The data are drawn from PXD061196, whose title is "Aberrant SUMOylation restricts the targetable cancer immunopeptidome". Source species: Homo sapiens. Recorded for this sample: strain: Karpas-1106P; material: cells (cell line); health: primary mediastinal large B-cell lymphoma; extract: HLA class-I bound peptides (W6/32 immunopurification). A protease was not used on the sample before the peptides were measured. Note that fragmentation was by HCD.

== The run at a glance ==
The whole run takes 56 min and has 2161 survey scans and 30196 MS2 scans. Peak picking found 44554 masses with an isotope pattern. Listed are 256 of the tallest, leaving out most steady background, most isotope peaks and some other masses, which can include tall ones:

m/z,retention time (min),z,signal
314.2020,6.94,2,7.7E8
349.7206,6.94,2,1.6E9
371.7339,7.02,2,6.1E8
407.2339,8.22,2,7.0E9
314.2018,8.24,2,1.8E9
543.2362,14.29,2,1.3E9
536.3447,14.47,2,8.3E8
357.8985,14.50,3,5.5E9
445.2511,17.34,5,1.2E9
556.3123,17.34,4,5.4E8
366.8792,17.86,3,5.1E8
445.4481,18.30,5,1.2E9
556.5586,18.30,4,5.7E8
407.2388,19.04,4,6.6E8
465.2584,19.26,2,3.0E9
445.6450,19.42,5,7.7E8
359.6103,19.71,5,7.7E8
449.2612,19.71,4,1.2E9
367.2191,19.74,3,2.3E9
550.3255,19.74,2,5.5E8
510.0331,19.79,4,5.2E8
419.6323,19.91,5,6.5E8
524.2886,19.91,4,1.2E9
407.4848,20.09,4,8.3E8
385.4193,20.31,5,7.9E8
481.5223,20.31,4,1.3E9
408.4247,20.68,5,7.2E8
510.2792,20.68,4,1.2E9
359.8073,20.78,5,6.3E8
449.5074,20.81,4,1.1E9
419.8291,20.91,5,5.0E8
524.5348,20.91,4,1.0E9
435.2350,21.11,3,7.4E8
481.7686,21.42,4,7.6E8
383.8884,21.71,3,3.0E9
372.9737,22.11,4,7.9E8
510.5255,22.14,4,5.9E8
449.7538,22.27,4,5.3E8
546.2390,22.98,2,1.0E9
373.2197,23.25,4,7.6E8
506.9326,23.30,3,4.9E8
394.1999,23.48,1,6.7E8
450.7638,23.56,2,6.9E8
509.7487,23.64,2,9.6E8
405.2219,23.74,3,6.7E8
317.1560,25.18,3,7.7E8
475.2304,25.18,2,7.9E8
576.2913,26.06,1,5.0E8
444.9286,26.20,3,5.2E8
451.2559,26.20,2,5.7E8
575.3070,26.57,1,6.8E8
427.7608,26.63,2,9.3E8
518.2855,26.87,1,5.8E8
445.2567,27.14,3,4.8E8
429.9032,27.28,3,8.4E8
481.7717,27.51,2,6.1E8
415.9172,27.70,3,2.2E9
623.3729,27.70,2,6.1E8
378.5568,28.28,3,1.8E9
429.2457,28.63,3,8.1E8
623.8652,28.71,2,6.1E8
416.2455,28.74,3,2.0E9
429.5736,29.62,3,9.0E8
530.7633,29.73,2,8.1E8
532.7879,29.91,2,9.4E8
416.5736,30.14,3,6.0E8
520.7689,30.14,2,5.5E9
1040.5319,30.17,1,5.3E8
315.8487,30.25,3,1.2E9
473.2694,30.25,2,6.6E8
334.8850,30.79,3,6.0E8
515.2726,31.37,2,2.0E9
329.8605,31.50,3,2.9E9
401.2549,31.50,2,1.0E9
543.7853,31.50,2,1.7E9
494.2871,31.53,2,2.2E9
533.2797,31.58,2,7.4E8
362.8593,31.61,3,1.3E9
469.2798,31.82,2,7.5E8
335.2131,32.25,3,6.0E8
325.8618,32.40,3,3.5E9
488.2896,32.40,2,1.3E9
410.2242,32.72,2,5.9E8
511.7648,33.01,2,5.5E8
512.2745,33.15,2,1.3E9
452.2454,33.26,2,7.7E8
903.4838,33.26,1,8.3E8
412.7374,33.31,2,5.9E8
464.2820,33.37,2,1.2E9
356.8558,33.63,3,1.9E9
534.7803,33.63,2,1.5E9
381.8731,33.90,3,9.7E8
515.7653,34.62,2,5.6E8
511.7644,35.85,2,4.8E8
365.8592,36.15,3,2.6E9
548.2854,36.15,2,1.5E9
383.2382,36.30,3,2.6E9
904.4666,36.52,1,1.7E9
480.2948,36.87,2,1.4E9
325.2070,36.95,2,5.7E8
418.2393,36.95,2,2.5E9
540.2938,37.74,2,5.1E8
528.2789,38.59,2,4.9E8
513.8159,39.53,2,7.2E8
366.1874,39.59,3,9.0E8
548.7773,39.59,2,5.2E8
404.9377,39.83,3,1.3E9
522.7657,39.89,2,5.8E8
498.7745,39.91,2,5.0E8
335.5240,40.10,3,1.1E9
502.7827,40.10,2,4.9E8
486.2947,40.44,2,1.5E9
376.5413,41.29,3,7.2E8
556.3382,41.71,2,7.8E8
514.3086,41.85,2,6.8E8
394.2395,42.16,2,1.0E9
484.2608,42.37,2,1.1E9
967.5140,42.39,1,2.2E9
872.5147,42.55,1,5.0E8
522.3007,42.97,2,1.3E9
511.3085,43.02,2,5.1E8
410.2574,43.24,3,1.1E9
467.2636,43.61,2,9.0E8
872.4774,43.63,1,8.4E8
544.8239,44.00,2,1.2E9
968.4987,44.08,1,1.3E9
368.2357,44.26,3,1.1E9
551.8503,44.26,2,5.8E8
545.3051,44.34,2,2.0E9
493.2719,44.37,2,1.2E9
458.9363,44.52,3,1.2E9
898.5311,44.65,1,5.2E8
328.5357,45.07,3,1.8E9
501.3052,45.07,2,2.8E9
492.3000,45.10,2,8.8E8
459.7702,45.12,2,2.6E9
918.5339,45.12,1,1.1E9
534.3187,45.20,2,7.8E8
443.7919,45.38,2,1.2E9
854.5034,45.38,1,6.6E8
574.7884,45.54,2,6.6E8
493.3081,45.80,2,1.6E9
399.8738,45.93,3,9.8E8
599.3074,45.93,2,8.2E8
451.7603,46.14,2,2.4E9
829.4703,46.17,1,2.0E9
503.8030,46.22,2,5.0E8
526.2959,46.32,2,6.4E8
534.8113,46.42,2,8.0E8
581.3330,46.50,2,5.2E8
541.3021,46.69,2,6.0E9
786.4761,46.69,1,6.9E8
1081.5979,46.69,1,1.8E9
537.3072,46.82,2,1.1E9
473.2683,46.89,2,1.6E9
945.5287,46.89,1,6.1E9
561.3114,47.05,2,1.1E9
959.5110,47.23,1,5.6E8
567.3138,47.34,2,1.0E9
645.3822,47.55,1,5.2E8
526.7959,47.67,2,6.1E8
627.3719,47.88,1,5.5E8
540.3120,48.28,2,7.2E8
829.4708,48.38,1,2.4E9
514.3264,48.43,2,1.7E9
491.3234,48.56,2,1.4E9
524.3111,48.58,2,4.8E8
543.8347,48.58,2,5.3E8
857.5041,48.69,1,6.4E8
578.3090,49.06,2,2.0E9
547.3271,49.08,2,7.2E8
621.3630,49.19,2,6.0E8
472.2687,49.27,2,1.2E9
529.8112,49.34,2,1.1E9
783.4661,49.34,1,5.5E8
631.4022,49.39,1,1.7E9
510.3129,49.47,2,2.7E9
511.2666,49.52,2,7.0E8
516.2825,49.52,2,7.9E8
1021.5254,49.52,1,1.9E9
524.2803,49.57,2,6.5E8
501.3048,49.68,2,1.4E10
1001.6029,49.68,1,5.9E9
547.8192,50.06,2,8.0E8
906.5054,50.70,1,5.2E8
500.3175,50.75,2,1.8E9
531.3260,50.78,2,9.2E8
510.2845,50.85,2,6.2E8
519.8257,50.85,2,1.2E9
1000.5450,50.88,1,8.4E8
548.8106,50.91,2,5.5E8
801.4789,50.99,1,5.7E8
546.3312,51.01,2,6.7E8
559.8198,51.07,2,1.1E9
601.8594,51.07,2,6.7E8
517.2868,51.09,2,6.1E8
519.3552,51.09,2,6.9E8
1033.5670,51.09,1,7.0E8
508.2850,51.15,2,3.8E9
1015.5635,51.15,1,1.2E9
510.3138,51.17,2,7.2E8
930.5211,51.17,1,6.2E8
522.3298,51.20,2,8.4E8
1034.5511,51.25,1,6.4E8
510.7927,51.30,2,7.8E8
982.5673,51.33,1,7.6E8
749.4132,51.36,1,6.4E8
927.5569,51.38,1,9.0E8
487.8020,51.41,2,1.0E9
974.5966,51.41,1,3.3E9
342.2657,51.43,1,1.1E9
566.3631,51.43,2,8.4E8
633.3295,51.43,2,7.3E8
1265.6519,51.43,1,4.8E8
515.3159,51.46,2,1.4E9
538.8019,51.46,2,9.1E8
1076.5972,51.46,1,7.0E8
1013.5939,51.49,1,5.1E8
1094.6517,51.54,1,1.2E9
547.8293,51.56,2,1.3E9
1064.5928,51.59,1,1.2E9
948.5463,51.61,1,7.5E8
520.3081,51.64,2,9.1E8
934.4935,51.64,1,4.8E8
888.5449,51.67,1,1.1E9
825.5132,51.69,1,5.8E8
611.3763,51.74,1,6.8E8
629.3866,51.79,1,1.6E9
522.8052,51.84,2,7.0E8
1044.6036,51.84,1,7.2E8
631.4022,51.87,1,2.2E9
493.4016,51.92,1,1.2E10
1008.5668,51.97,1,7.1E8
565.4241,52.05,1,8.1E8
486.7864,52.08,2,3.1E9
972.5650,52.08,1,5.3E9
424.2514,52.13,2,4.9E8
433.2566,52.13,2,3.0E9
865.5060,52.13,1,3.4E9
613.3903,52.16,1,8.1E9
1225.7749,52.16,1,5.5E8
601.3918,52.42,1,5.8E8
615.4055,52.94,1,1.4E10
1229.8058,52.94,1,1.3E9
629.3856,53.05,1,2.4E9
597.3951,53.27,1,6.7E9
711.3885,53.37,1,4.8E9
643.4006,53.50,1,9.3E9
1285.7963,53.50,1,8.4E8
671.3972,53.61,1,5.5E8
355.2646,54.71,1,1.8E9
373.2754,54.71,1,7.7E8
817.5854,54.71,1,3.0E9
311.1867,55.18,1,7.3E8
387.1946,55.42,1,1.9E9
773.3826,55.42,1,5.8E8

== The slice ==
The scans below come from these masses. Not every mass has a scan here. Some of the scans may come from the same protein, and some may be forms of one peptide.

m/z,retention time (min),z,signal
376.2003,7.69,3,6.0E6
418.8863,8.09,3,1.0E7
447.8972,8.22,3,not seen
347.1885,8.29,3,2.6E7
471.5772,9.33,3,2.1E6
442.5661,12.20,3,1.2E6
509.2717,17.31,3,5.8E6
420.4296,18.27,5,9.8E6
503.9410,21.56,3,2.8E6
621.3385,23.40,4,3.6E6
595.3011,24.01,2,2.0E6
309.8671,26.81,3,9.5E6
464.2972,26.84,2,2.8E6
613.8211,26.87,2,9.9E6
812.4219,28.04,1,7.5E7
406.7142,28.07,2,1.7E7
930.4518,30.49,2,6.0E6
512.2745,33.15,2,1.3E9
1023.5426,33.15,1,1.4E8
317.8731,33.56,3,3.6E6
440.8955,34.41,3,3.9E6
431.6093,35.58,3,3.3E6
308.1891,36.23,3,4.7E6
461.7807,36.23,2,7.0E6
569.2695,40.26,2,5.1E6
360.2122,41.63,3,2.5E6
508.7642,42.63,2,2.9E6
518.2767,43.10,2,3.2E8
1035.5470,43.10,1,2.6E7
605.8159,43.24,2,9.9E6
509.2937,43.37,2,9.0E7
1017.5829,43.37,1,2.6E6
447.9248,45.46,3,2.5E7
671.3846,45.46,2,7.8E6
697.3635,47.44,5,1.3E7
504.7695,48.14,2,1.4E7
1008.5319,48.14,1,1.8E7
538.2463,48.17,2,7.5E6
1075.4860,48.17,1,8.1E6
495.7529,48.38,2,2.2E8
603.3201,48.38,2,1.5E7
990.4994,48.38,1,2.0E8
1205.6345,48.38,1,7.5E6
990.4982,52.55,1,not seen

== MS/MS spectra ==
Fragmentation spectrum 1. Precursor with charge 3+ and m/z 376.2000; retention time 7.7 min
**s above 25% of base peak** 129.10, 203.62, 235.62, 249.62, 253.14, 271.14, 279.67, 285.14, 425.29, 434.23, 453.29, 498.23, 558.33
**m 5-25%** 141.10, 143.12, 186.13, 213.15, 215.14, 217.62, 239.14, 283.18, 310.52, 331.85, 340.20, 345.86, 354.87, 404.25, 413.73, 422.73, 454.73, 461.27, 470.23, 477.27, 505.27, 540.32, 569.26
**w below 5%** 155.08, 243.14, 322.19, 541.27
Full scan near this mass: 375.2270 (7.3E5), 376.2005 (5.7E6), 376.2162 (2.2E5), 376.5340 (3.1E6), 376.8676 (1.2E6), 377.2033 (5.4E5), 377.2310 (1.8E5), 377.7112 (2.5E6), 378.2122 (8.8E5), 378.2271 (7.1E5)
Peptide matches: {"GRM[+15.9949]HAPGKGLS": "99%"}
From: Small ribosomal subunit protein uS15 (RPS13, P62277)
Ion assignments:
155.08 → PG internal
186.13 → GK internal
249.62 → b4++
279.67 → y6++
283.18 → PGK internal
285.14 → b5++
340.20 → PGKG internal
354.87 → precursor-CH4SO+++
404.25 → y4
434.23 → b4-CH4SO
453.29 → PGKGL internal
454.73 → b9++
461.27 → y5
470.23 → a4
498.23 → b4
505.27 → b5-CH4SO
540.32 → y6-H2O
541.27 → a5
558.33 → y6
569.26 → b5

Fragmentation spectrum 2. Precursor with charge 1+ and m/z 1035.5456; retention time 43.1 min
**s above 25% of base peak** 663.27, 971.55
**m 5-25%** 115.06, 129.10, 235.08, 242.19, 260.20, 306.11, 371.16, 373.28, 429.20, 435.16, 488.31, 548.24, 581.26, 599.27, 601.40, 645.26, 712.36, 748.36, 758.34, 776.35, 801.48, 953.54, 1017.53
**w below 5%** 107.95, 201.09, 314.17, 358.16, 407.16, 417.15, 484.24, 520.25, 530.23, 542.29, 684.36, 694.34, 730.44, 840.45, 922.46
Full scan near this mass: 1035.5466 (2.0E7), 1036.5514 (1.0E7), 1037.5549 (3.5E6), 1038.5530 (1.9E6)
Peptide matches: {"SM[+15.9949]AELDIKL": "99%"}
From: RAD50-interacting protein 1 (RINT1, Q6NUQ1)
Ion assignments:
201.09 → AE internal
235.08 → b2
242.19 → y2-H2O
260.20 → y2
306.11 → b3
314.17 → AEL internal
358.16 → ELD internal
371.16 → b4-CH4SO
373.28 → y3
407.16 → a4
417.15 → b4-H2O
429.20 → AELD internal
435.16 → b4
484.24 → b5-CH4SO
488.31 → y4
520.25 → a5
530.23 → b5-H2O
548.24 → b5
599.27 → b6-CH4SO
601.40 → y5
645.26 → b6-H2O
663.27 → b6
712.36 → b7-CH4SO
730.44 → y6
748.36 → a7
758.34 → b7-H2O
776.35 → b7
801.48 → y7
840.45 → b8-CH4SO
971.55 → precursor-CH4SO
1017.53 → precursor-H2O

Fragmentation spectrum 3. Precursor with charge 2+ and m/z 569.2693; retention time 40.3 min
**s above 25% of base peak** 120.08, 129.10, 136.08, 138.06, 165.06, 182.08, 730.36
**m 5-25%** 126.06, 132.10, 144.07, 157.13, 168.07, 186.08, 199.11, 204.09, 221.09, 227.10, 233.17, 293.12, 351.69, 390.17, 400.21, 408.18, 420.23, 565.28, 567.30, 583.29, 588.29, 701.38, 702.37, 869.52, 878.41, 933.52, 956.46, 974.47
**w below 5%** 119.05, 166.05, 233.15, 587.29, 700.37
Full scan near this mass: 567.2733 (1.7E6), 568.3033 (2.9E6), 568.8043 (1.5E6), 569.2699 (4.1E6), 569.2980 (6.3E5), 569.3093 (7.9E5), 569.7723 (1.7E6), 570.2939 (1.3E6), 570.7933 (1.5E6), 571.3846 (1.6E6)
Peptide matches: {"YGAKYFPEY": "99%"}
From: Omega-amidase NIT2 (NIT2, Q9NQR4)
Ion assignments:
120.08 → imm F
136.08 → imm Y
182.08 → y1
199.11 → PE-CO internal
221.09 → b2
227.10 → PE internal
293.12 → y2-H2O
390.17 → y3-H2O
408.18 → y3
420.23 → b4
565.28 → b5-H2O
583.29 → b5
702.37 → a6
730.36 → b6
956.46 → b8
974.47 → y8

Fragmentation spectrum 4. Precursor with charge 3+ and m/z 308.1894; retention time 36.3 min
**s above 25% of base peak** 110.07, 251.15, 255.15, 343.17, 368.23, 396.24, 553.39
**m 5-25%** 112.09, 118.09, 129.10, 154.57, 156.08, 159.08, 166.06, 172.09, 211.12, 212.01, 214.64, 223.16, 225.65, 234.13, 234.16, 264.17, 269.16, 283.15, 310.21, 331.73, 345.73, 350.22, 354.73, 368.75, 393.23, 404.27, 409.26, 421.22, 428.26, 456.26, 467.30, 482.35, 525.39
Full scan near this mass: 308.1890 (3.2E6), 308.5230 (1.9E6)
Peptide matches: {"DARLVLHV": "99%"}
From: F-box/WD repeat-containing protein 9 (FBXW9, Q5XUX1)
Ion assignments:
110.07 → imm H
112.09 → imm R-NH3
118.09 → y1
159.08 → a2
172.09 → b3++
223.16 → LH-CO internal
251.15 → LH internal
255.15 → y2
269.16 → b5-H2O++
343.17 → b3
350.22 → y3-H2O
368.23 → y3
368.75 → y6++
404.27 → y7++
428.26 → a4
456.26 → b4
467.30 → y4
482.35 → RLVL internal

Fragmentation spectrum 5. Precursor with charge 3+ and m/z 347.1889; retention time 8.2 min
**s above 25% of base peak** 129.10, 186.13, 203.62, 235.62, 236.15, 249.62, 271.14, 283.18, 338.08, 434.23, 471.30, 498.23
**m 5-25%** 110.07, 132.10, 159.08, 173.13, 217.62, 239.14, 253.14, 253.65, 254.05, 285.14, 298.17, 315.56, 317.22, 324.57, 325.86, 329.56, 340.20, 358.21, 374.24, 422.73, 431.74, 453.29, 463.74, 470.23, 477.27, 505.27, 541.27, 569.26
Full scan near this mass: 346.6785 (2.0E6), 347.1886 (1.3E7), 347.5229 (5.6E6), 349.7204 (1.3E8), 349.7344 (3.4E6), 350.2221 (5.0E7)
Against scan 1, the neutral mass is about 87.03 Da lighter. Shared peaks include that scan's b4, b4++, b5 and b5++. Moved by the same mass, divided by the ion's charge: that scan's y4 to 317.22 (y3 here), y5 to 374.24 (y4 here), y6 to 471.30 (y5 here), y6++ to 236.15 (y5++ here).
Peptide matches: {"GRM[+15.9949]HAPGKGL": "99%"}
From: Small ribosomal subunit protein uS15 (RPS13, P62277)
Ion assignments:
110.07 → imm H
132.10 → y1
236.15 → y5++
249.62 → b4++
283.18 → PGK internal
285.14 → b5++
317.22 → y3
325.86 → precursor-CH4SO+++
340.20 → y7++
374.24 → y4
434.23 → b4-CH4SO
470.23 → a4
471.30 → y5
498.23 → b4
505.27 → b5-CH4SO
541.27 → a5
569.26 → b5

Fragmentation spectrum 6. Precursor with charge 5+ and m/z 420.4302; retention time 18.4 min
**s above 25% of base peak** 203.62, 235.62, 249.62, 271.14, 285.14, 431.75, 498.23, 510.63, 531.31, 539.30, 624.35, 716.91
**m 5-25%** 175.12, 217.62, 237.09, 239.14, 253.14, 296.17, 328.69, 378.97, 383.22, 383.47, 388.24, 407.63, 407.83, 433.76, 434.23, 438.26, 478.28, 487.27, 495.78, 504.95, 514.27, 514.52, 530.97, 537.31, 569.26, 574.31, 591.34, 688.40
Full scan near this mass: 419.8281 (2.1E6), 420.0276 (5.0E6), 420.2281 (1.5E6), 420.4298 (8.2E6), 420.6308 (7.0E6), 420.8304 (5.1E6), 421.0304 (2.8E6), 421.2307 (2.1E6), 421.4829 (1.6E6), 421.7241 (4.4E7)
Against scan 1, the neutral mass is about 971.54 Da heavier. Recurring here: that scan's b4, b4++, b5 and b5++.
Peptide matches: {"GRM[+15.9949]HAPGKGLSQSALPYRR": "99%"}
From: Small ribosomal subunit protein uS15 (RPS13, P62277)
Ion assignments:
175.12 → y1
249.62 → b4++
285.14 → b5++
296.17 → y4++
388.24 → y6++
407.63 → precursor-CH4SO^5
407.83 → precursor-CH4SO^5 isotope
431.75 → y7++
434.23 → b4-CH4SO
478.28 → y13+++
487.27 → y8-NH3++
495.78 → y8++
498.23 → b4
510.63 → y14+++
539.30 → y9++
569.26 → b5
574.31 → y4-NH3
591.34 → y4
624.35 → y11++
688.40 → y12++
716.91 → y13++

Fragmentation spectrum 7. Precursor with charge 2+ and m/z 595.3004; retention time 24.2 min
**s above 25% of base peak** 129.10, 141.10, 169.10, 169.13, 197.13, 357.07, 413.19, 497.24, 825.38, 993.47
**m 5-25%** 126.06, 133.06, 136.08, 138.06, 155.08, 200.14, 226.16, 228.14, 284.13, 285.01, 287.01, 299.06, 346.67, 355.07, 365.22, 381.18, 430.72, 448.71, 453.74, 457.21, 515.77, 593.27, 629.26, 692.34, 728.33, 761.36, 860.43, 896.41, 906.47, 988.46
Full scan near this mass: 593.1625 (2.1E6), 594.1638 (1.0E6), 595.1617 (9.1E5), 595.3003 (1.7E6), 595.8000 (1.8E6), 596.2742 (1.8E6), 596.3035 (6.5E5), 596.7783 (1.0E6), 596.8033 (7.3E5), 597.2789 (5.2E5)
Peptide matches: {"PVPAPVGDSHVD": "98%"}
From: Serine/threonine-protein kinase PAK 2 (PAK2, Q13177)
Ion assignments:
141.10 → PA-CO internal
169.10 → PA internal
169.13 → a2
197.13 → b2
365.22 → b4
413.19 → y8++
448.71 → y9++
457.21 → y4
497.24 → y10++
593.27 → PVGDSH internal
629.26 → y6
728.33 → y7
825.38 → y8
896.41 → y9
993.47 → y10

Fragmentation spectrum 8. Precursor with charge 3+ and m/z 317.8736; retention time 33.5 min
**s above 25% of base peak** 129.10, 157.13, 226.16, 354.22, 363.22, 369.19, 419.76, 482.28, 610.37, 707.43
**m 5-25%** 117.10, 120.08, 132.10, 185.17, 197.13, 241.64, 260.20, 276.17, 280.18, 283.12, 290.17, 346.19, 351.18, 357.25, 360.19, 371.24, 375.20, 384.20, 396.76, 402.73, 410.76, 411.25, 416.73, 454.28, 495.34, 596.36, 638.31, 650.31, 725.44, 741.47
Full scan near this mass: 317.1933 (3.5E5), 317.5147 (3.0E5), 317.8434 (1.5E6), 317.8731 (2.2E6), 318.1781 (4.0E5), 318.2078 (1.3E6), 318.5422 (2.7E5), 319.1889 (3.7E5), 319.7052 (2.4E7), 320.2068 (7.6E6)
Peptide matches: none found

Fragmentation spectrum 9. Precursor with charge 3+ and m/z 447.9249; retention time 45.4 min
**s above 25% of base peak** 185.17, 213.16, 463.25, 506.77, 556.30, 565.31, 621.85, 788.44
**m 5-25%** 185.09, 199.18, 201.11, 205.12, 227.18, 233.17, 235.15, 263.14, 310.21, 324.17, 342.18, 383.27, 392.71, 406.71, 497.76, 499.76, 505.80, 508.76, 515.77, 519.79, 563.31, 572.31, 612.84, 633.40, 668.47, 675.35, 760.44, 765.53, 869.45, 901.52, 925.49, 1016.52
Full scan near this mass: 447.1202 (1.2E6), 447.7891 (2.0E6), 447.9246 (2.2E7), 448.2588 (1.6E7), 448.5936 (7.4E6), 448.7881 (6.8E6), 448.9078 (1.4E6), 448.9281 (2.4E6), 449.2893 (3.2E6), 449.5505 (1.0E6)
Peptide matches: {"VLLFERELHSV": "99%"}
From: RAD50-interacting protein 1 (RINT1, Q6NUQ1)
Ion assignments:
185.17 → a2
199.18 → LL-CO internal
205.12 → y2
213.16 → b2
227.18 → LL internal
324.17 → y3-H2O
342.18 → y3
499.76 → y8-H2O++
508.76 → y8++
556.30 → y9-H2O++
565.31 → y9++
612.84 → b10++
621.85 → y10++
869.45 → y7
1016.52 → y8

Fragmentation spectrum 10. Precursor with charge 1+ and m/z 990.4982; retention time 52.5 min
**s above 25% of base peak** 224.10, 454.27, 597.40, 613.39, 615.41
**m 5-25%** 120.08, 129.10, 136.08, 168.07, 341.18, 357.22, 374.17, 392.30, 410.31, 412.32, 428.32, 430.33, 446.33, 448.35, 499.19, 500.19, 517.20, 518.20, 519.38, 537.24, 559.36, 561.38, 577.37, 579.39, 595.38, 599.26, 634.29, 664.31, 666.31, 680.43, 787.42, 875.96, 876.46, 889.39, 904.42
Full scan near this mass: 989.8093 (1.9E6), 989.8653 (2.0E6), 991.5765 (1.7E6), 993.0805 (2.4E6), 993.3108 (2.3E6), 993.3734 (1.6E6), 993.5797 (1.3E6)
Peptide matches: {"YPFEPPQI": "90%"}
From: Ubiquitin-conjugating enzyme E2 T (UBE2T, Q9NPD8)
Ion assignments:
120.08 → imm F
136.08 → imm Y
357.22 → y3
374.17 → PFE internal
454.27 → y4
537.24 → b4
634.29 → b5

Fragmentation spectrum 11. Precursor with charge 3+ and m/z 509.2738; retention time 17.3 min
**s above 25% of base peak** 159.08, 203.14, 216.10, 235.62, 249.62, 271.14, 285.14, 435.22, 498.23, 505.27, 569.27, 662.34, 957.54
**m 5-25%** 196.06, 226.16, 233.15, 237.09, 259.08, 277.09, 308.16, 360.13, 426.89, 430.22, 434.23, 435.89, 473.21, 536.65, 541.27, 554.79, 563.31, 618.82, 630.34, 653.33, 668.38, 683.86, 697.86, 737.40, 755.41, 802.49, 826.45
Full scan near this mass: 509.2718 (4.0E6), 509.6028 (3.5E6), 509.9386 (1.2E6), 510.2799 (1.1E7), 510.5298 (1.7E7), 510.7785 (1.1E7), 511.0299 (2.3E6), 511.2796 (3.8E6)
Compared with scan 1, this peptide measures about 399.22 Da heavier. The peaks in common include scan 1's b4, b4++, b5 and b5++. Moved by the same mass: scan 1's y6 to 957.54 (y10 here).
Peptide matches: {"GRM[+15.9949]HAPGKGLSQSAL": "99%"}
From: Small ribosomal subunit protein uS15 (RPS13, P62277)
Ion assignments:
159.08 → SA internal
203.14 → y2
216.10 → SQ internal
249.62 → b4++
285.14 → b5++
434.23 → b4-CH4SO
498.23 → b4
505.27 → y5
541.27 → a5
554.79 → b11++
569.27 → b5
618.82 → b12++
653.33 → b13-H2O++
662.34 → b13++
697.86 → b14++
957.54 → y10

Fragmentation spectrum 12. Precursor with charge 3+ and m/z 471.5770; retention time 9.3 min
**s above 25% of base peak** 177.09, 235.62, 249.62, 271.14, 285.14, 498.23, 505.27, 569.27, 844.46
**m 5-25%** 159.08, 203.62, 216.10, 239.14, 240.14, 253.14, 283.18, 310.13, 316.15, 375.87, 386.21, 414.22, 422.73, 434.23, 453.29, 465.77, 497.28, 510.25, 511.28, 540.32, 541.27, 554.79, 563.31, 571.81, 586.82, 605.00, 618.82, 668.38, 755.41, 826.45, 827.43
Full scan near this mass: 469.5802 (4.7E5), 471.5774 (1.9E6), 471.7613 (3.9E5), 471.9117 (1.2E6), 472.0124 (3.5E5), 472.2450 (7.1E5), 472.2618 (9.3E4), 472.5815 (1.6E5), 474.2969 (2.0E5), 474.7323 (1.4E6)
Compared with scan 11, this peptide measures about 113.09 Da lighter. Shared peaks include scan 11's b4, b4++, b5, b5++, b11++ and b12++. Shifted by that mass: that scan's y10 to 844.46 (y9 here).
Peptide matches: {"GRM[+15.9949]HAPGKGLSQSA": "90%"}
From: Small ribosomal subunit protein uS15 (RPS13, P62277)
Ion assignments:
159.08 → y2-H2O
177.09 → y2
216.10 → SQ internal
249.62 → b4++
283.18 → PGK internal
285.14 → b5++
386.21 → GLSQ internal
414.22 → y9-NH3++
422.73 → y9++
434.23 → b4-CH4SO
453.29 → PGKGL internal
498.23 → b4
505.27 → y5
511.28 → b10++
540.32 → PGKGLS internal
541.27 → a5
554.79 → b11++
569.27 → b5
618.82 → b12++
826.45 → y9-H2O
827.43 → y9-NH3
844.46 → y9

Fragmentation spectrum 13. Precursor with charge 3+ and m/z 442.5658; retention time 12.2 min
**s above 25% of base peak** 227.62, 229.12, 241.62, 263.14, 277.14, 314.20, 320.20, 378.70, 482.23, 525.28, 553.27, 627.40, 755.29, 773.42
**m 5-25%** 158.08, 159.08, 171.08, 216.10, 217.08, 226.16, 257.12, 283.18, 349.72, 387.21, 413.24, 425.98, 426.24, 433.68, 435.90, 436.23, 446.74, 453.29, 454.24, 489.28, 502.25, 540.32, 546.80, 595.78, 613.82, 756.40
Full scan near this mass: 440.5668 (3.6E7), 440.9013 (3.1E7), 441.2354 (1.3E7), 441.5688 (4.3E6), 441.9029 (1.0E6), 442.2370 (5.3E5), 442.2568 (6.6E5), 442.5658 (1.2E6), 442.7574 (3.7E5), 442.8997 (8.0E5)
Peptide matches: {"GRMHAPGKGLSQS": "90%"}
From: Small ribosomal subunit protein uS15 (RPS13, P62277)
Ion assignments:
216.10 → y2-H2O
217.08 → y2-NH3
241.62 → b4++
277.14 → b5++
283.18 → PGK internal
378.70 → y8-NH3++
387.21 → y8++
446.74 → b9++
453.29 → PGKGL internal
454.24 → a4
482.23 → b4
525.28 → a5
540.32 → PGKGLS internal
546.80 → b11++
553.27 → b5
756.40 → y8-NH3
773.42 → y8

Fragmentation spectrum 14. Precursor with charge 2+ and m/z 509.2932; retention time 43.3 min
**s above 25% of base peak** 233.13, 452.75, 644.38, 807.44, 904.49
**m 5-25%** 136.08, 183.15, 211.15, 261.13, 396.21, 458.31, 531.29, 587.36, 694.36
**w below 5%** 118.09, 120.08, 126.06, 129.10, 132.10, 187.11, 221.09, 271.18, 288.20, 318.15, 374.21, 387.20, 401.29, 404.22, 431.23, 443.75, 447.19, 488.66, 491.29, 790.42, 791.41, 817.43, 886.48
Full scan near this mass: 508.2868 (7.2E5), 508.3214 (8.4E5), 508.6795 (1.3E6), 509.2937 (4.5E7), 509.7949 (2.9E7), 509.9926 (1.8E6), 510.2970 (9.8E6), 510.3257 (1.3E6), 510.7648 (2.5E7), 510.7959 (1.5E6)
Peptide matches: {"LPYGEGLRI": "99%"}
From: CDK5 and ABL1 enzyme substrate 2 (CABLES2, Q9BTV7)
Ion assignments:
132.10 → y1
136.08 → imm Y
183.15 → a2
211.15 → b2
221.09 → YG internal
233.13 → PY-CO internal
261.13 → PY internal
271.18 → y2-NH3
288.20 → y2
318.15 → PYG internal
374.21 → b3
401.29 → y3
404.22 → y7++
431.23 → b4
443.75 → b8++
447.19 → PYGE internal
452.75 → y8++
458.31 → y4
587.36 → y5
644.38 → y6
790.42 → y7-NH3
807.44 → y7
886.48 → b8
904.49 → y8

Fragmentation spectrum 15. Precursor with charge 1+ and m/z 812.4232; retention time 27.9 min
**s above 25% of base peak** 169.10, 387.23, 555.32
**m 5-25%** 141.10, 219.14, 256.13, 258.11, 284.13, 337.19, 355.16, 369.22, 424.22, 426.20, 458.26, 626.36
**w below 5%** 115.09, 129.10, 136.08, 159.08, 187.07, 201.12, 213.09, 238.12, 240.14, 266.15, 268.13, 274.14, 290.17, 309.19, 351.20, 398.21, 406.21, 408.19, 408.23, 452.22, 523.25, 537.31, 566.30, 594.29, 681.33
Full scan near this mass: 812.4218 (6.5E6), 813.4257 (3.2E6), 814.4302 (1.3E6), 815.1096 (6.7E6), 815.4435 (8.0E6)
Peptide matches: {"DAAPAPASI": "99%"}
From: tRNA endonuclease ANKZF1 (ANKZF1, Q9H8Y5)
Ion assignments:
141.10 → AP-CO internal
159.08 → a2
169.10 → AP internal
187.07 → b2
201.12 → y2-H2O
219.14 → y2
238.12 → PAS-H2O internal
240.14 → AAP internal
256.13 → PAS internal
258.11 → b3
266.15 → PAP internal
290.17 → y3
337.19 → APAP internal
355.16 → b4
369.22 → y4-H2O
387.23 → y4
398.21 → a5
408.19 → b5-H2O
424.22 → PAPAS internal
426.20 → b5
458.26 → y5
523.25 → b6
537.31 → y6-H2O
555.32 → y6
566.30 → a7
594.29 → b7
626.36 → y7
681.33 → b8

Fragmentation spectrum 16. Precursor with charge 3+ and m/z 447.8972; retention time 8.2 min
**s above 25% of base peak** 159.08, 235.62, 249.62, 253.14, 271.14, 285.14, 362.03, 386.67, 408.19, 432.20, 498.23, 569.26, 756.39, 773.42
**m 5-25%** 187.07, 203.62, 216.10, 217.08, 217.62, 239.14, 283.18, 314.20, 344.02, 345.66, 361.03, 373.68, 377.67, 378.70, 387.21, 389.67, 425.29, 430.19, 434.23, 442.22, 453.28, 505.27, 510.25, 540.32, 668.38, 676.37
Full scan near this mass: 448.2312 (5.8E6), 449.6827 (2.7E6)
Relative to scan 13, the neutral mass is about 15.99 Da heavier. Shared peaks include that scan's y8 and y8++. Shifted by that mass, divided by the ion's charge: that scan's b4 to 498.23, b4++ to 249.62, b5 to 569.26, b5++ to 285.14.
Peptide matches: {"GRM[+15.9949]HAPGKGLSQS": "90%"}
From: Small ribosomal subunit protein uS15 (RPS13, P62277)
Ion assignments:
216.10 → y2-H2O
217.08 → y2-NH3
249.62 → b4++
283.18 → PGK internal
285.14 → b5++
378.70 → y8-NH3++
387.21 → y8++
434.23 → y4
442.22 → precursor-NH3+++
453.28 → PGKGL internal
498.23 → b4
505.27 → b5-CH4SO
540.32 → PGKGLS internal
569.26 → b5
676.37 → y7
756.39 → y8-NH3
773.42 → y8

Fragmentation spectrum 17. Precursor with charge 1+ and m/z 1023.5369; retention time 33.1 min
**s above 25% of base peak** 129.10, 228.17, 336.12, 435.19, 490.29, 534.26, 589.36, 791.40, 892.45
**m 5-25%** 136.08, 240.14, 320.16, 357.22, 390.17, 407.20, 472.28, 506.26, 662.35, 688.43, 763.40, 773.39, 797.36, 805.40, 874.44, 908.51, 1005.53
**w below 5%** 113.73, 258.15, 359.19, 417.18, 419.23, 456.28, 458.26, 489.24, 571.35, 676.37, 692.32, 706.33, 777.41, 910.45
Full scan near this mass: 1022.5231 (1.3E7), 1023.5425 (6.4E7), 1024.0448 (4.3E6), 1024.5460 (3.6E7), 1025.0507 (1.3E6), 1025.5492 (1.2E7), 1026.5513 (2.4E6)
Peptide matches: {"DGYVVKETI": "90%"}
From: Ribosomal protein S6 kinase alpha-1 (RPS6KA1, Q15418)
Ion assignments:
136.08 → imm Y
228.17 → VK internal
240.14 → KE-H2O internal
258.15 → KE internal
320.16 → GYV internal
336.12 → b3
357.22 → VKE internal
359.19 → KET internal
407.20 → a4
417.18 → b4-H2O
419.23 → GYVV internal
435.19 → b4
456.28 → VVKE internal
458.26 → VKET internal
472.28 → y4-H2O
490.29 → y4
506.26 → a5
534.26 → b5
571.35 → y5-H2O
589.36 → y5
662.35 → b6
688.43 → y6
763.40 → a7
773.39 → b7-H2O
791.40 → b7
874.44 → b8-H2O
892.45 → b8
908.51 → y8
1005.53 → precursor-H2O

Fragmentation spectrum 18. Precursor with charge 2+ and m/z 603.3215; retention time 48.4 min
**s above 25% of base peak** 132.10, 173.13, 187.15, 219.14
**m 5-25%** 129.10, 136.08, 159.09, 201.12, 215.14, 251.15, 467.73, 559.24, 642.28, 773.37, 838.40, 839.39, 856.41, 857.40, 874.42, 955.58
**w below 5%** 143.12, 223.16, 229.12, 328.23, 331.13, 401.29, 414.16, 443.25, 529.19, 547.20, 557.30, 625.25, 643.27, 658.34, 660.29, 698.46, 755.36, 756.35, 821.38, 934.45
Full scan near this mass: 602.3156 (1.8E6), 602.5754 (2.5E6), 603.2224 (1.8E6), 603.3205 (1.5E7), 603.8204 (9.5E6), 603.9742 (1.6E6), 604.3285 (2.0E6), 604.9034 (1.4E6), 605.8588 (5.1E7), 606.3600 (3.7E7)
Peptide matches: {"TLLDNTDTISI": "99%"}
From: Zinc finger and BTB domain-containing protein 40 (ZBTB40, Q9NUA8)
Ion assignments:
132.10 → y1
187.15 → a2
201.12 → y2-H2O
215.14 → b2
219.14 → y2
229.12 → LD internal
328.23 → b3
331.13 → DNT internal
443.25 → b4
557.30 → b5
658.34 → b6
755.36 → b7-H2O
756.35 → b7-NH3
773.37 → b7
856.41 → b8-H2O
857.40 → b8-NH3
874.42 → b8

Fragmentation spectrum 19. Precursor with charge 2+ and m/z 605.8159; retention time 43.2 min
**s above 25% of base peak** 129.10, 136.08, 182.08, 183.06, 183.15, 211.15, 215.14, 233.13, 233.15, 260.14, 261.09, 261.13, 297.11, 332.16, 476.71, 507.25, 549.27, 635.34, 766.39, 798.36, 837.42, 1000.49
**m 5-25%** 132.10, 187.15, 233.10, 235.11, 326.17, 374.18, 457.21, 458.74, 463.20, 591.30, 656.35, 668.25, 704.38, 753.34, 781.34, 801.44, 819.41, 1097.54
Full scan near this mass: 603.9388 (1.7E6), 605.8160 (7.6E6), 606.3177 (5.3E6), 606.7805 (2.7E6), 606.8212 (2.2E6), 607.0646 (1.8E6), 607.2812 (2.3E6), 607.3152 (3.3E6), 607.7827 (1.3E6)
Peptide matches: {"LPYAMKPIDY": "99%"}
From: Sterol-4-alpha-carboxylate 3-dehydrogenase, decarboxylating (NSDHL, Q15738)
Ion assignments:
136.08 → imm Y
182.08 → y1
183.15 → a2
211.15 → b2
233.13 → PY-CO internal
235.11 → YA internal
260.14 → MK internal
261.13 → PY internal
297.11 → y2
326.17 → PID internal
332.16 → PYA internal
463.20 → PYAM internal
507.25 → y4
549.27 → y9++
591.30 → PYAMK internal
635.34 → y5
704.38 → b6
766.39 → y6
801.44 → b7
819.41 → y7-H2O
837.42 → y7
1000.49 → y8
1097.54 → y9

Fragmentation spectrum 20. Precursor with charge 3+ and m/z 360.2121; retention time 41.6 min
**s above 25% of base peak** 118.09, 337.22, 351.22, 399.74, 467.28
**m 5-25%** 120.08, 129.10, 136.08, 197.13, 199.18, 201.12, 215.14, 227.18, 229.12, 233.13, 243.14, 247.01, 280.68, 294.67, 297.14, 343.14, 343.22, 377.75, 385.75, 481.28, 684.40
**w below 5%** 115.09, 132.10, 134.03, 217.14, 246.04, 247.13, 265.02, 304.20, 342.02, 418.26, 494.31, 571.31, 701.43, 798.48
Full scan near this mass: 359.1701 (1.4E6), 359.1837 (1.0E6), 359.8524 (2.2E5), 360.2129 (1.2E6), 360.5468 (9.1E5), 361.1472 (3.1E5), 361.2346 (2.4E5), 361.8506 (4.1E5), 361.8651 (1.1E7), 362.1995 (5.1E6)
Peptide matches: {"RARGFLPYV": "99%"}
From: Signal peptidase complex catalytic subunit SEC11C (SEC11C, Q9BY50)
Ion assignments:
118.09 → y1
120.08 → imm F
136.08 → imm Y
294.67 → b5++
351.22 → b6++
399.74 → b7++
481.28 → b8++
571.31 → b5-NH3
684.40 → b6-NH3
701.43 → b6
798.48 → b7

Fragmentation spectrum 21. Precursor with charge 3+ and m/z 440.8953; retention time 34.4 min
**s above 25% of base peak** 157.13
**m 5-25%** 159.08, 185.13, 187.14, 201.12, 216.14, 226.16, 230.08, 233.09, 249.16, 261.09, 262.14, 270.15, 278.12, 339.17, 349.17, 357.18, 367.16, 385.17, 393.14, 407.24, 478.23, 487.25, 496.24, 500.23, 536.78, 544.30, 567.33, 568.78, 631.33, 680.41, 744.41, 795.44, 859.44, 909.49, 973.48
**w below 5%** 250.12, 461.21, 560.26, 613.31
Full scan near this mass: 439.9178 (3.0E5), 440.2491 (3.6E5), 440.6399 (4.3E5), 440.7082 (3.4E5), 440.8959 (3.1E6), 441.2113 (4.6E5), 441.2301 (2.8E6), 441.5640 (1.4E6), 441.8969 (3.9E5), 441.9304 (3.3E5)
Peptide matches: {"ALYNDISHM[+15.9949]KI": "99%"}
From: Nuclear receptor coactivator 7 (NCOA7, Q8NI08)
Ion assignments:
157.13 → a2
185.13 → b2
201.12 → IS internal
230.08 → ND internal
250.12 → YN-CO internal
278.12 → YN internal
393.14 → YND internal
407.24 → y3
487.25 → y8++
500.23 → SHM[+15.9949]K internal
536.78 → y9-CH4SO++
544.30 → y4
560.26 → y9-NH3++
567.33 → y5-CH4SO
568.78 → y9++
613.31 → y5-H2O
631.33 → y5
680.41 → y6-CH4SO
744.41 → y6
795.44 → y7-CH4SO
859.44 → y7
909.49 → y8-CH4SO
973.48 → y8

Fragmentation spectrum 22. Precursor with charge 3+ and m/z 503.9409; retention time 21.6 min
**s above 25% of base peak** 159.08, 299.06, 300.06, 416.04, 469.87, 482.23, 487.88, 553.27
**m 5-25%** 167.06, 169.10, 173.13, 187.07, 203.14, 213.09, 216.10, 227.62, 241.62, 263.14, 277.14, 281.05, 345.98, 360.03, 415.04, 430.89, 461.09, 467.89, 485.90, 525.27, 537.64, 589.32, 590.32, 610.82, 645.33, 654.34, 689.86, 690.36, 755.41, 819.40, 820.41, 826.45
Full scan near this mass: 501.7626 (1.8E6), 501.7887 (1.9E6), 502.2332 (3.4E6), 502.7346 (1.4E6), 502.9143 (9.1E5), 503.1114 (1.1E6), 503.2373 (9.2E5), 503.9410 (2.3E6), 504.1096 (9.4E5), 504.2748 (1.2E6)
Against scan 11, the neutral mass is about 16.00 Da lighter. Shared peaks include scan 11's y2. Shifted by that mass, divided by the ion's charge: scan 11's b4 to 482.23, b4++ to 241.62, b5 to 553.27, b5++ to 277.14, b12++ to 610.82.
Peptide matches: {"GRMHAPGKGLSQSAL": "90%"}
From: Small ribosomal subunit protein uS15 (RPS13, P62277)
Ion assignments:
203.14 → y2
241.62 → b4++
277.14 → b5++
482.23 → b4
525.27 → a5
553.27 → b5
610.82 → b12++
645.33 → b13-H2O++
654.34 → b13++
689.86 → b14++

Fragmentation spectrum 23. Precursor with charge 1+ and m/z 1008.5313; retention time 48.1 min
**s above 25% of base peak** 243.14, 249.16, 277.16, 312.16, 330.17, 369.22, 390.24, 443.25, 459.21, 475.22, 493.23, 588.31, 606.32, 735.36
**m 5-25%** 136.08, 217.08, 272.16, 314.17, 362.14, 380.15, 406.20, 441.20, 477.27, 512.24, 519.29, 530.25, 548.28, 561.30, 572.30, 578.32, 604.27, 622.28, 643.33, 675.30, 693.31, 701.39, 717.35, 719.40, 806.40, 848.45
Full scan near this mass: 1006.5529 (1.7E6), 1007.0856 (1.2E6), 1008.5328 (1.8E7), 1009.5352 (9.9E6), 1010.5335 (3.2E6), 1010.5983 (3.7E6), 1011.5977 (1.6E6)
Peptide matches: {"YLISELEAA": "95%"}
From: Protein FAM98A (FAM98A, Q8NCA5)
Ion assignments:
136.08 → imm Y
249.16 → a2
277.16 → b2
312.16 → ISE-H2O internal
314.17 → LEA internal
330.17 → ISE internal
390.24 → b3
443.25 → LISE internal
459.21 → SELE internal
477.27 → b4
578.32 → a5
588.31 → b5-H2O
606.32 → b5
701.39 → b6-H2O
719.40 → b6
848.45 → b7

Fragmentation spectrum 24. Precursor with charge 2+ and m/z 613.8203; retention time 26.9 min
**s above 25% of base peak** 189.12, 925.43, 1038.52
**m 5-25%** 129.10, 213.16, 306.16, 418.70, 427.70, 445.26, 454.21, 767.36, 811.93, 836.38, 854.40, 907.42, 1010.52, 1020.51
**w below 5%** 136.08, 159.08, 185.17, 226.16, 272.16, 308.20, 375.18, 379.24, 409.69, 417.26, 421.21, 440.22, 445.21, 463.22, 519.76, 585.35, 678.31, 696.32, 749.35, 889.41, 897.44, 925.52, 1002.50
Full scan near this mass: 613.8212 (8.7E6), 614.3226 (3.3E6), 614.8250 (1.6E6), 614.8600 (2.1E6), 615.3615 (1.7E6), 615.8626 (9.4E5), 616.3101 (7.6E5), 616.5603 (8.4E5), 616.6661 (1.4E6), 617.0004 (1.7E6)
Peptide matches: {"KYESSTASALVA": "95%"}
From: Small ribosomal subunit protein uS15 (RPS13, P62277)
Ion assignments:
136.08 → imm Y
159.08 → AS internal
185.17 → LV-CO internal
189.12 → y2
213.16 → LV internal
272.16 → SAL internal
375.18 → b7-H2O++
418.70 → b8-H2O++
421.21 → b3
427.70 → b8++
454.21 → b9-H2O++
463.22 → b9++
519.76 → b10++
678.31 → b6-H2O
696.32 → b6
749.35 → b7-H2O
767.36 → b7
836.38 → b8-H2O
854.40 → b8
897.44 → a9
907.42 → b9-H2O
925.43 → b9
1010.52 → a10
1020.51 → b10-H2O
1038.52 → b10

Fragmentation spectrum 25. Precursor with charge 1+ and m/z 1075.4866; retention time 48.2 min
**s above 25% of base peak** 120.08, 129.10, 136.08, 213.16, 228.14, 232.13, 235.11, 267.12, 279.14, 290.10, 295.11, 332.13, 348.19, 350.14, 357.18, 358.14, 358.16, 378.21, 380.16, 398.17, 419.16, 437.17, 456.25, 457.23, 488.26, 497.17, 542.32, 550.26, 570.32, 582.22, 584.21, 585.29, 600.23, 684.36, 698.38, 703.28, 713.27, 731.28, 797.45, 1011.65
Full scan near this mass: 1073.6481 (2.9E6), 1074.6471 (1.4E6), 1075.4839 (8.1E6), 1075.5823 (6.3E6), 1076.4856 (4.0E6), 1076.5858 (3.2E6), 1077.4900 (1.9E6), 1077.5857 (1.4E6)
Peptide matches: {"YMSDSFINV": "99%"}
From: G patch domain-containing protein 11 (GPATCH11, Q8N954)
Ion assignments:
120.08 → imm F
136.08 → imm Y
232.13 → y2
267.12 → a2
290.10 → SDS internal
295.11 → b2
332.13 → DSF-H2O internal
348.19 → SFI internal
350.14 → DSF internal
437.17 → SDSF internal
497.17 → b4
584.21 → b5
703.28 → a6
713.27 → b6-H2O
731.28 → b6

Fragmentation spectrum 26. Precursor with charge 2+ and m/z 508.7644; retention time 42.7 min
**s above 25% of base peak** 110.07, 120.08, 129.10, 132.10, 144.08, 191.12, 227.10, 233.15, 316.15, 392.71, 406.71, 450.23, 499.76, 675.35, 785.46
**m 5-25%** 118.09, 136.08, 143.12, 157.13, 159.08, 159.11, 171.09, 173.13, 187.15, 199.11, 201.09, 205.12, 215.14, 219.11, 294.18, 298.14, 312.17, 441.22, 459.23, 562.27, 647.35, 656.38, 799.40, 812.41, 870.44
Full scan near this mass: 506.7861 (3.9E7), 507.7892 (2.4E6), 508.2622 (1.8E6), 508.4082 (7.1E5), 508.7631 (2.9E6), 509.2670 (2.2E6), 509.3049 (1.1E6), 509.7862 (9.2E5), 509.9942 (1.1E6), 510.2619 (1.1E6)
Peptide matches: {"FERELHSV": "75%"}
From: RAD50-interacting protein 1 (RINT1, Q6NUQ1), if the peptide is right
Ion assignments:
110.07 → imm H
118.09 → y1
120.08 → imm F
205.12 → y2
406.71 → b6++
441.22 → b7-H2O++
450.23 → b7++
499.76 → precursor-H2O++
562.27 → b4
647.35 → a5
675.35 → b5
812.41 → b6

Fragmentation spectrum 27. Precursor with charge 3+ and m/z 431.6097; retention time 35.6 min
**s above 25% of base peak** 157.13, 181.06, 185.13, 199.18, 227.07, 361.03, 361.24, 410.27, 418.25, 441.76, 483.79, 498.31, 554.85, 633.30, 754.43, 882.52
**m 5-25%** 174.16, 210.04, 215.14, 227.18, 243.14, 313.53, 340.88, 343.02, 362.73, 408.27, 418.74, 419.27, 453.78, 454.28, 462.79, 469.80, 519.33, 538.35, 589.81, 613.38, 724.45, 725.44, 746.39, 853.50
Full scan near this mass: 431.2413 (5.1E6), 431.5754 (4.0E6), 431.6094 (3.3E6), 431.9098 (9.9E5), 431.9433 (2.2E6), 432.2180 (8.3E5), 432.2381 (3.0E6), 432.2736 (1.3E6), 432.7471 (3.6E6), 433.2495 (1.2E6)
Peptide matches: {"ALILKSEHIRL": "99%"}
From: Centromere-associated protein E (CENPE, Q02224)
Ion assignments:
157.13 → a2
185.13 → b2
441.76 → y7++
498.31 → y8++
538.35 → y4
554.85 → y9++
754.43 → y6
882.52 → y7

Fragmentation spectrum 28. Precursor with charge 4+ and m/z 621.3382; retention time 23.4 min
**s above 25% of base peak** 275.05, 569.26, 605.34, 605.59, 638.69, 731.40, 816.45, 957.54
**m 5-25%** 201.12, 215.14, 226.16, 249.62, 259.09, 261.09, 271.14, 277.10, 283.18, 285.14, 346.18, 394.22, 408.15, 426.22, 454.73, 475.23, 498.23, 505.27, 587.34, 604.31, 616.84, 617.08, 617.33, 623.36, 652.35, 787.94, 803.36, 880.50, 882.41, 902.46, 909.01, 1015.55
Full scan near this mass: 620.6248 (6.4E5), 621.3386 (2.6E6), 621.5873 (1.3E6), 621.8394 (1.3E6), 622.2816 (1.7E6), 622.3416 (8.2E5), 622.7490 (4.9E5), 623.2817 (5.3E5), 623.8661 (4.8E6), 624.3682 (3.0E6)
Compared with scan 6, the neutral mass is about 384.21 Da heavier. Shared peaks include scan 6's b4, b4++, b5 and b5++. Moved by the same mass, divided by the ion's charge: that scan's y9++ to 731.40 (y13++ here), y11++ to 816.45 (y15++ here), y12++ to 880.50 (y16++ here), y13++ to 909.01 (y17++ here), y14+++ to 638.69 (y18+++ here).
Peptide matches: {"GRM[+15.9949]HAPGKGLSQSALPYRRSVPT": "90%"}
From: Small ribosomal subunit protein uS15 (RPS13, P62277)
Ion assignments:
201.12 → LS internal
249.62 → b4++
283.18 → PGK internal
285.14 → b5++
426.22 → b8++
454.73 → b9++
498.23 → b4
505.27 → b5-CH4SO
569.26 → b5
587.34 → y16+++
605.34 → precursor-CH4SO++++
605.59 → precursor-CH4SO++++ isotope
617.08 → precursor-NH3++++
617.33 → precursor-NH3++++ isotope
638.69 → y18+++
731.40 → y13++
787.94 → y14++
816.45 → y15++
880.50 → y16++
909.01 → y17++
957.54 → y18++

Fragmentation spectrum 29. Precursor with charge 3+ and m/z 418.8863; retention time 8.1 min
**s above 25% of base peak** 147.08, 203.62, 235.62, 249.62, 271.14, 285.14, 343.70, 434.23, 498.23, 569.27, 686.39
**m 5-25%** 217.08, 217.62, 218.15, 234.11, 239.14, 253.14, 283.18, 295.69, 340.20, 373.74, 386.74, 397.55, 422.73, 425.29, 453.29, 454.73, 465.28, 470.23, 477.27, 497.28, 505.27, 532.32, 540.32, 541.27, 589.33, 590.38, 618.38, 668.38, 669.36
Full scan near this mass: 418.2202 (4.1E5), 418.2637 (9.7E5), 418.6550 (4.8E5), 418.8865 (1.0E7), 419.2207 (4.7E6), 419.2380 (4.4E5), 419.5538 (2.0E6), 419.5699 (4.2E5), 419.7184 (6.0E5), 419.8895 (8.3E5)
Against scan 16, the neutral mass is about 87.03 Da lighter. The peaks in common include that scan's b4, b4++, b5 and b5++. Shifted by that mass, divided by the ion's charge: that scan's y7 to 589.33 (y6 here), y8 to 686.39 (y7 here), y8++ to 343.70 (y7++ here).
Peptide matches: {"GRM[+15.9949]HAPGKGLSQ": "99%"}
From: Small ribosomal subunit protein uS15 (RPS13, P62277)
Ion assignments:
147.08 → y1
217.08 → y2-NH3
234.11 → y2
249.62 → b4++
283.18 → PGK internal
285.14 → b5++
340.20 → PGKG internal
343.70 → y7++
397.55 → precursor-CH4SO+++
434.23 → b4-CH4SO
453.29 → PGKGL internal
454.73 → b9++
470.23 → a4
498.23 → b4
505.27 → b5-CH4SO
532.32 → y5
540.32 → PGKGLS internal
541.27 → a5
569.27 → b5
589.33 → y6
668.38 → y7-H2O
669.36 → y7-NH3
686.39 → y7

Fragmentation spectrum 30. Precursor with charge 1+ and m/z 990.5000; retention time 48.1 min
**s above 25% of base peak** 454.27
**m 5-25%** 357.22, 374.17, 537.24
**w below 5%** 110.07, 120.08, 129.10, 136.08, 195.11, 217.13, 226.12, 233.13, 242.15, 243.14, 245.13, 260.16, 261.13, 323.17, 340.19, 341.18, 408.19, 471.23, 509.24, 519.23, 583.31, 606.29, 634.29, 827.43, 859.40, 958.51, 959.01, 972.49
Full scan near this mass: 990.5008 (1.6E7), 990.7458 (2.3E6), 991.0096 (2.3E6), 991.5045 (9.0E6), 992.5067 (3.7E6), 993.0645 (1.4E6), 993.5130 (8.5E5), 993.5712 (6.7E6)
The same precursor as scan 10, but 4 min earlier. Recurring here: that scan's b4, b5, y3 and y4.
Peptide matches: {"YPFEPPQI": "99%"}
From: Ubiquitin-conjugating enzyme E2 T (UBE2T, Q9NPD8)
Ion assignments:
120.08 → imm F
136.08 → imm Y
195.11 → PP internal
217.13 → PF-CO internal
226.12 → PQ internal
233.13 → a2
242.15 → y2-H2O
245.13 → PF internal
260.16 → y2
261.13 → b2
323.17 → PPQ internal
357.22 → y3
374.17 → PFE internal
408.19 → b3
454.27 → y4
471.23 → PFEP internal
509.24 → a4
519.23 → b4-H2O
537.24 → b4
583.31 → y5
606.29 → a5
634.29 → b5
827.43 → y7
859.40 → b7
972.49 → precursor-H2O

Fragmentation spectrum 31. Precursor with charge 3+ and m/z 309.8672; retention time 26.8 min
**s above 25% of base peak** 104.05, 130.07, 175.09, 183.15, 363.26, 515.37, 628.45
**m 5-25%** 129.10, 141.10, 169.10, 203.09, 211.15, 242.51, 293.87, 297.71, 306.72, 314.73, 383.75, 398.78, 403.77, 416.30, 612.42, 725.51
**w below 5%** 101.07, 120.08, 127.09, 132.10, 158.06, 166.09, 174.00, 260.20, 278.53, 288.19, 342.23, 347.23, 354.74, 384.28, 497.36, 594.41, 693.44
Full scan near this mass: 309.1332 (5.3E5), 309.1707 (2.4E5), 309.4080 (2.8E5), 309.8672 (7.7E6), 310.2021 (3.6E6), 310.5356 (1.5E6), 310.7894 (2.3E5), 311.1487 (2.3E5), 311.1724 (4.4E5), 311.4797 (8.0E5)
Peptide matches: {"MAPLVRKI": "99%"}
From: Neuronal acetylcholine receptor subunit alpha-5 (CHRNA5, P30532)
Ion assignments:
104.05 → imm M
132.10 → y1
141.10 → AP-CO internal
169.10 → AP internal
175.09 → a2
183.15 → PL-CO internal
203.09 → b2
211.15 → PL internal
242.51 → y6+++
260.20 → y2
314.73 → y5++
354.74 → y6-NH3++
363.26 → y6++
384.28 → VRK internal
398.78 → y7++
416.30 → y3
497.36 → y4-H2O
515.37 → y4
594.41 → PLVRK internal
628.45 → y5
725.51 → y6

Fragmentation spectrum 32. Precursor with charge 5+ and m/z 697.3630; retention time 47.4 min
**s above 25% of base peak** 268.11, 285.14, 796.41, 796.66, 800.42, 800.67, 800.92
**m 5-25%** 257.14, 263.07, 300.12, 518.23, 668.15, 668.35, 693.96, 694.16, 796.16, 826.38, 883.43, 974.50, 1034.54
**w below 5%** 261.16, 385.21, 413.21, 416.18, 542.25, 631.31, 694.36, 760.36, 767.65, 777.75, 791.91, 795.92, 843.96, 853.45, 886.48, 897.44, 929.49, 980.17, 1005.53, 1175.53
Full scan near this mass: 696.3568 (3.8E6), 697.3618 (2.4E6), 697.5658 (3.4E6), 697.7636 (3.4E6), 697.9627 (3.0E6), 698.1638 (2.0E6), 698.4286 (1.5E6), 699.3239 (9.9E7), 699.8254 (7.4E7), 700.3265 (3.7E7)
Peptide matches: unassigned

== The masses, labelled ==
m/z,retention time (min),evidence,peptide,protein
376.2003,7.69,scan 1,GRM[+15.9949]HAPGKGLS,RPS13
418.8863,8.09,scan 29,GRM[+15.9949]HAPGKGLSQ,RPS13
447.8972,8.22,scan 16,GRM[+15.9949]HAPGKGLSQS,RPS13
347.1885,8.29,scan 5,GRM[+15.9949]HAPGKGL,RPS13
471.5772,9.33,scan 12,GRM[+15.9949]HAPGKGLSQSA,RPS13
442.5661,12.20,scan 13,GRMHAPGKGLSQS,RPS13
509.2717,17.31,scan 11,GRM[+15.9949]HAPGKGLSQSAL,RPS13
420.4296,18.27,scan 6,GRM[+15.9949]HAPGKGLSQSALPYRR,RPS13
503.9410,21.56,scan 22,GRMHAPGKGLSQSAL,RPS13
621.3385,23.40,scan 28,GRM[+15.9949]HAPGKGLSQSALPYRRSVPT,RPS13
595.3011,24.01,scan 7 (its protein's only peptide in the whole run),PVPAPVGDSHVD,PAK2 (rests on one peptide)
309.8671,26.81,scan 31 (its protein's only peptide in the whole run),MAPLVRKI,CHRNA5 (rests on one peptide)
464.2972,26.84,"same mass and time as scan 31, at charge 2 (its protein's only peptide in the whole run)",MAPLVRKI,CHRNA5 (rests on one peptide)
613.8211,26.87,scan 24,KYESSTASALVA,RPS13
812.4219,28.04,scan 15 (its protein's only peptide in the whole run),DAAPAPASI,ANKZF1 (rests on one peptide)
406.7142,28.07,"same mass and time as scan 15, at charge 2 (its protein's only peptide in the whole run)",DAAPAPASI,ANKZF1 (rests on one peptide)
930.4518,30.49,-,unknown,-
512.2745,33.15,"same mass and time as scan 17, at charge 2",DGYVVKETI,RPS6KA1
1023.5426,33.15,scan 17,DGYVVKETI,RPS6KA1
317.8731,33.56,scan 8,unknown,-
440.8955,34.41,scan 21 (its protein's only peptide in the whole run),ALYNDISHM[+15.9949]KI,NCOA7 (rests on one peptide)
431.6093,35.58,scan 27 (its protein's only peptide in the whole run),ALILKSEHIRL,CENPE (rests on one peptide)
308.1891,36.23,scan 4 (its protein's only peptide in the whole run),DARLVLHV,FBXW9 (rests on one peptide)
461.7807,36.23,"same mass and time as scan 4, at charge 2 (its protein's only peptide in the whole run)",DARLVLHV,FBXW9 (rests on one peptide)
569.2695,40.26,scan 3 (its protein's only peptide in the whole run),YGAKYFPEY,NIT2 (rests on one peptide)
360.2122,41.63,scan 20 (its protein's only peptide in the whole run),RARGFLPYV,SEC11C (rests on one peptide)
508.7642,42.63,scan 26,FERELHSV (uncertain),"RINT1, if the peptide is right"
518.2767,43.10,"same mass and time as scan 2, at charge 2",SM[+15.9949]AELDIKL,RINT1
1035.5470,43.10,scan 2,SM[+15.9949]AELDIKL,RINT1
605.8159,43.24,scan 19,LPYAMKPIDY,NSDHL
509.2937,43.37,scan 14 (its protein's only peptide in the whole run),LPYGEGLRI,CABLES2 (rests on one peptide)
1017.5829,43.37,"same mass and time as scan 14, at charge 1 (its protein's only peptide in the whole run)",LPYGEGLRI,CABLES2 (rests on one peptide)
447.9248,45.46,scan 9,VLLFERELHSV,RINT1
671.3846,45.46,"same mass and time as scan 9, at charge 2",VLLFERELHSV,RINT1
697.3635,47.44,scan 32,unknown,-
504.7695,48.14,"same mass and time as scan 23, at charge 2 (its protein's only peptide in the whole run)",YLISELEAA,FAM98A (rests on one peptide)
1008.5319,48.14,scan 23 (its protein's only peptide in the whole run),YLISELEAA,FAM98A (rests on one peptide)
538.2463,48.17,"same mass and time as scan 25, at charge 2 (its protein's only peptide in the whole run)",YMSDSFINV,GPATCH11 (rests on one peptide)
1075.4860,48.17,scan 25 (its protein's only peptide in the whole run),YMSDSFINV,GPATCH11 (rests on one peptide)
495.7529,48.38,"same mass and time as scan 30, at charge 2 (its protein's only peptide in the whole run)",YPFEPPQI,UBE2T (rests on one peptide)
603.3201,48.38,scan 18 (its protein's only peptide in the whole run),TLLDNTDTISI,ZBTB40 (rests on one peptide)
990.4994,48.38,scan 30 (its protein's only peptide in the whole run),YPFEPPQI,UBE2T (rests on one peptide)
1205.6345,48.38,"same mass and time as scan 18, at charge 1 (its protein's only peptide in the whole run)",TLLDNTDTISI,ZBTB40 (rests on one peptide)
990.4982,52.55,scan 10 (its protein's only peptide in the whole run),YPFEPPQI,UBE2T (rests on one peptide)

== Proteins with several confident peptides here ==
- Scans 1, 5, 6, 11, 12, 13, 16, 22, 24, 28 and 29: 9 peptides of Small ribosomal subunit protein uS15 (RPS13, P62277). These scans cover residues 2-24 and 140-151 of its 151 residues.
- Scans 2 and 9: 2 peptides of RAD50-interacting protein 1 (RINT1, Q6NUQ1). These scans cover residues 193-201 and 405-415 of its 792 residues. Scan 26 may belong here too.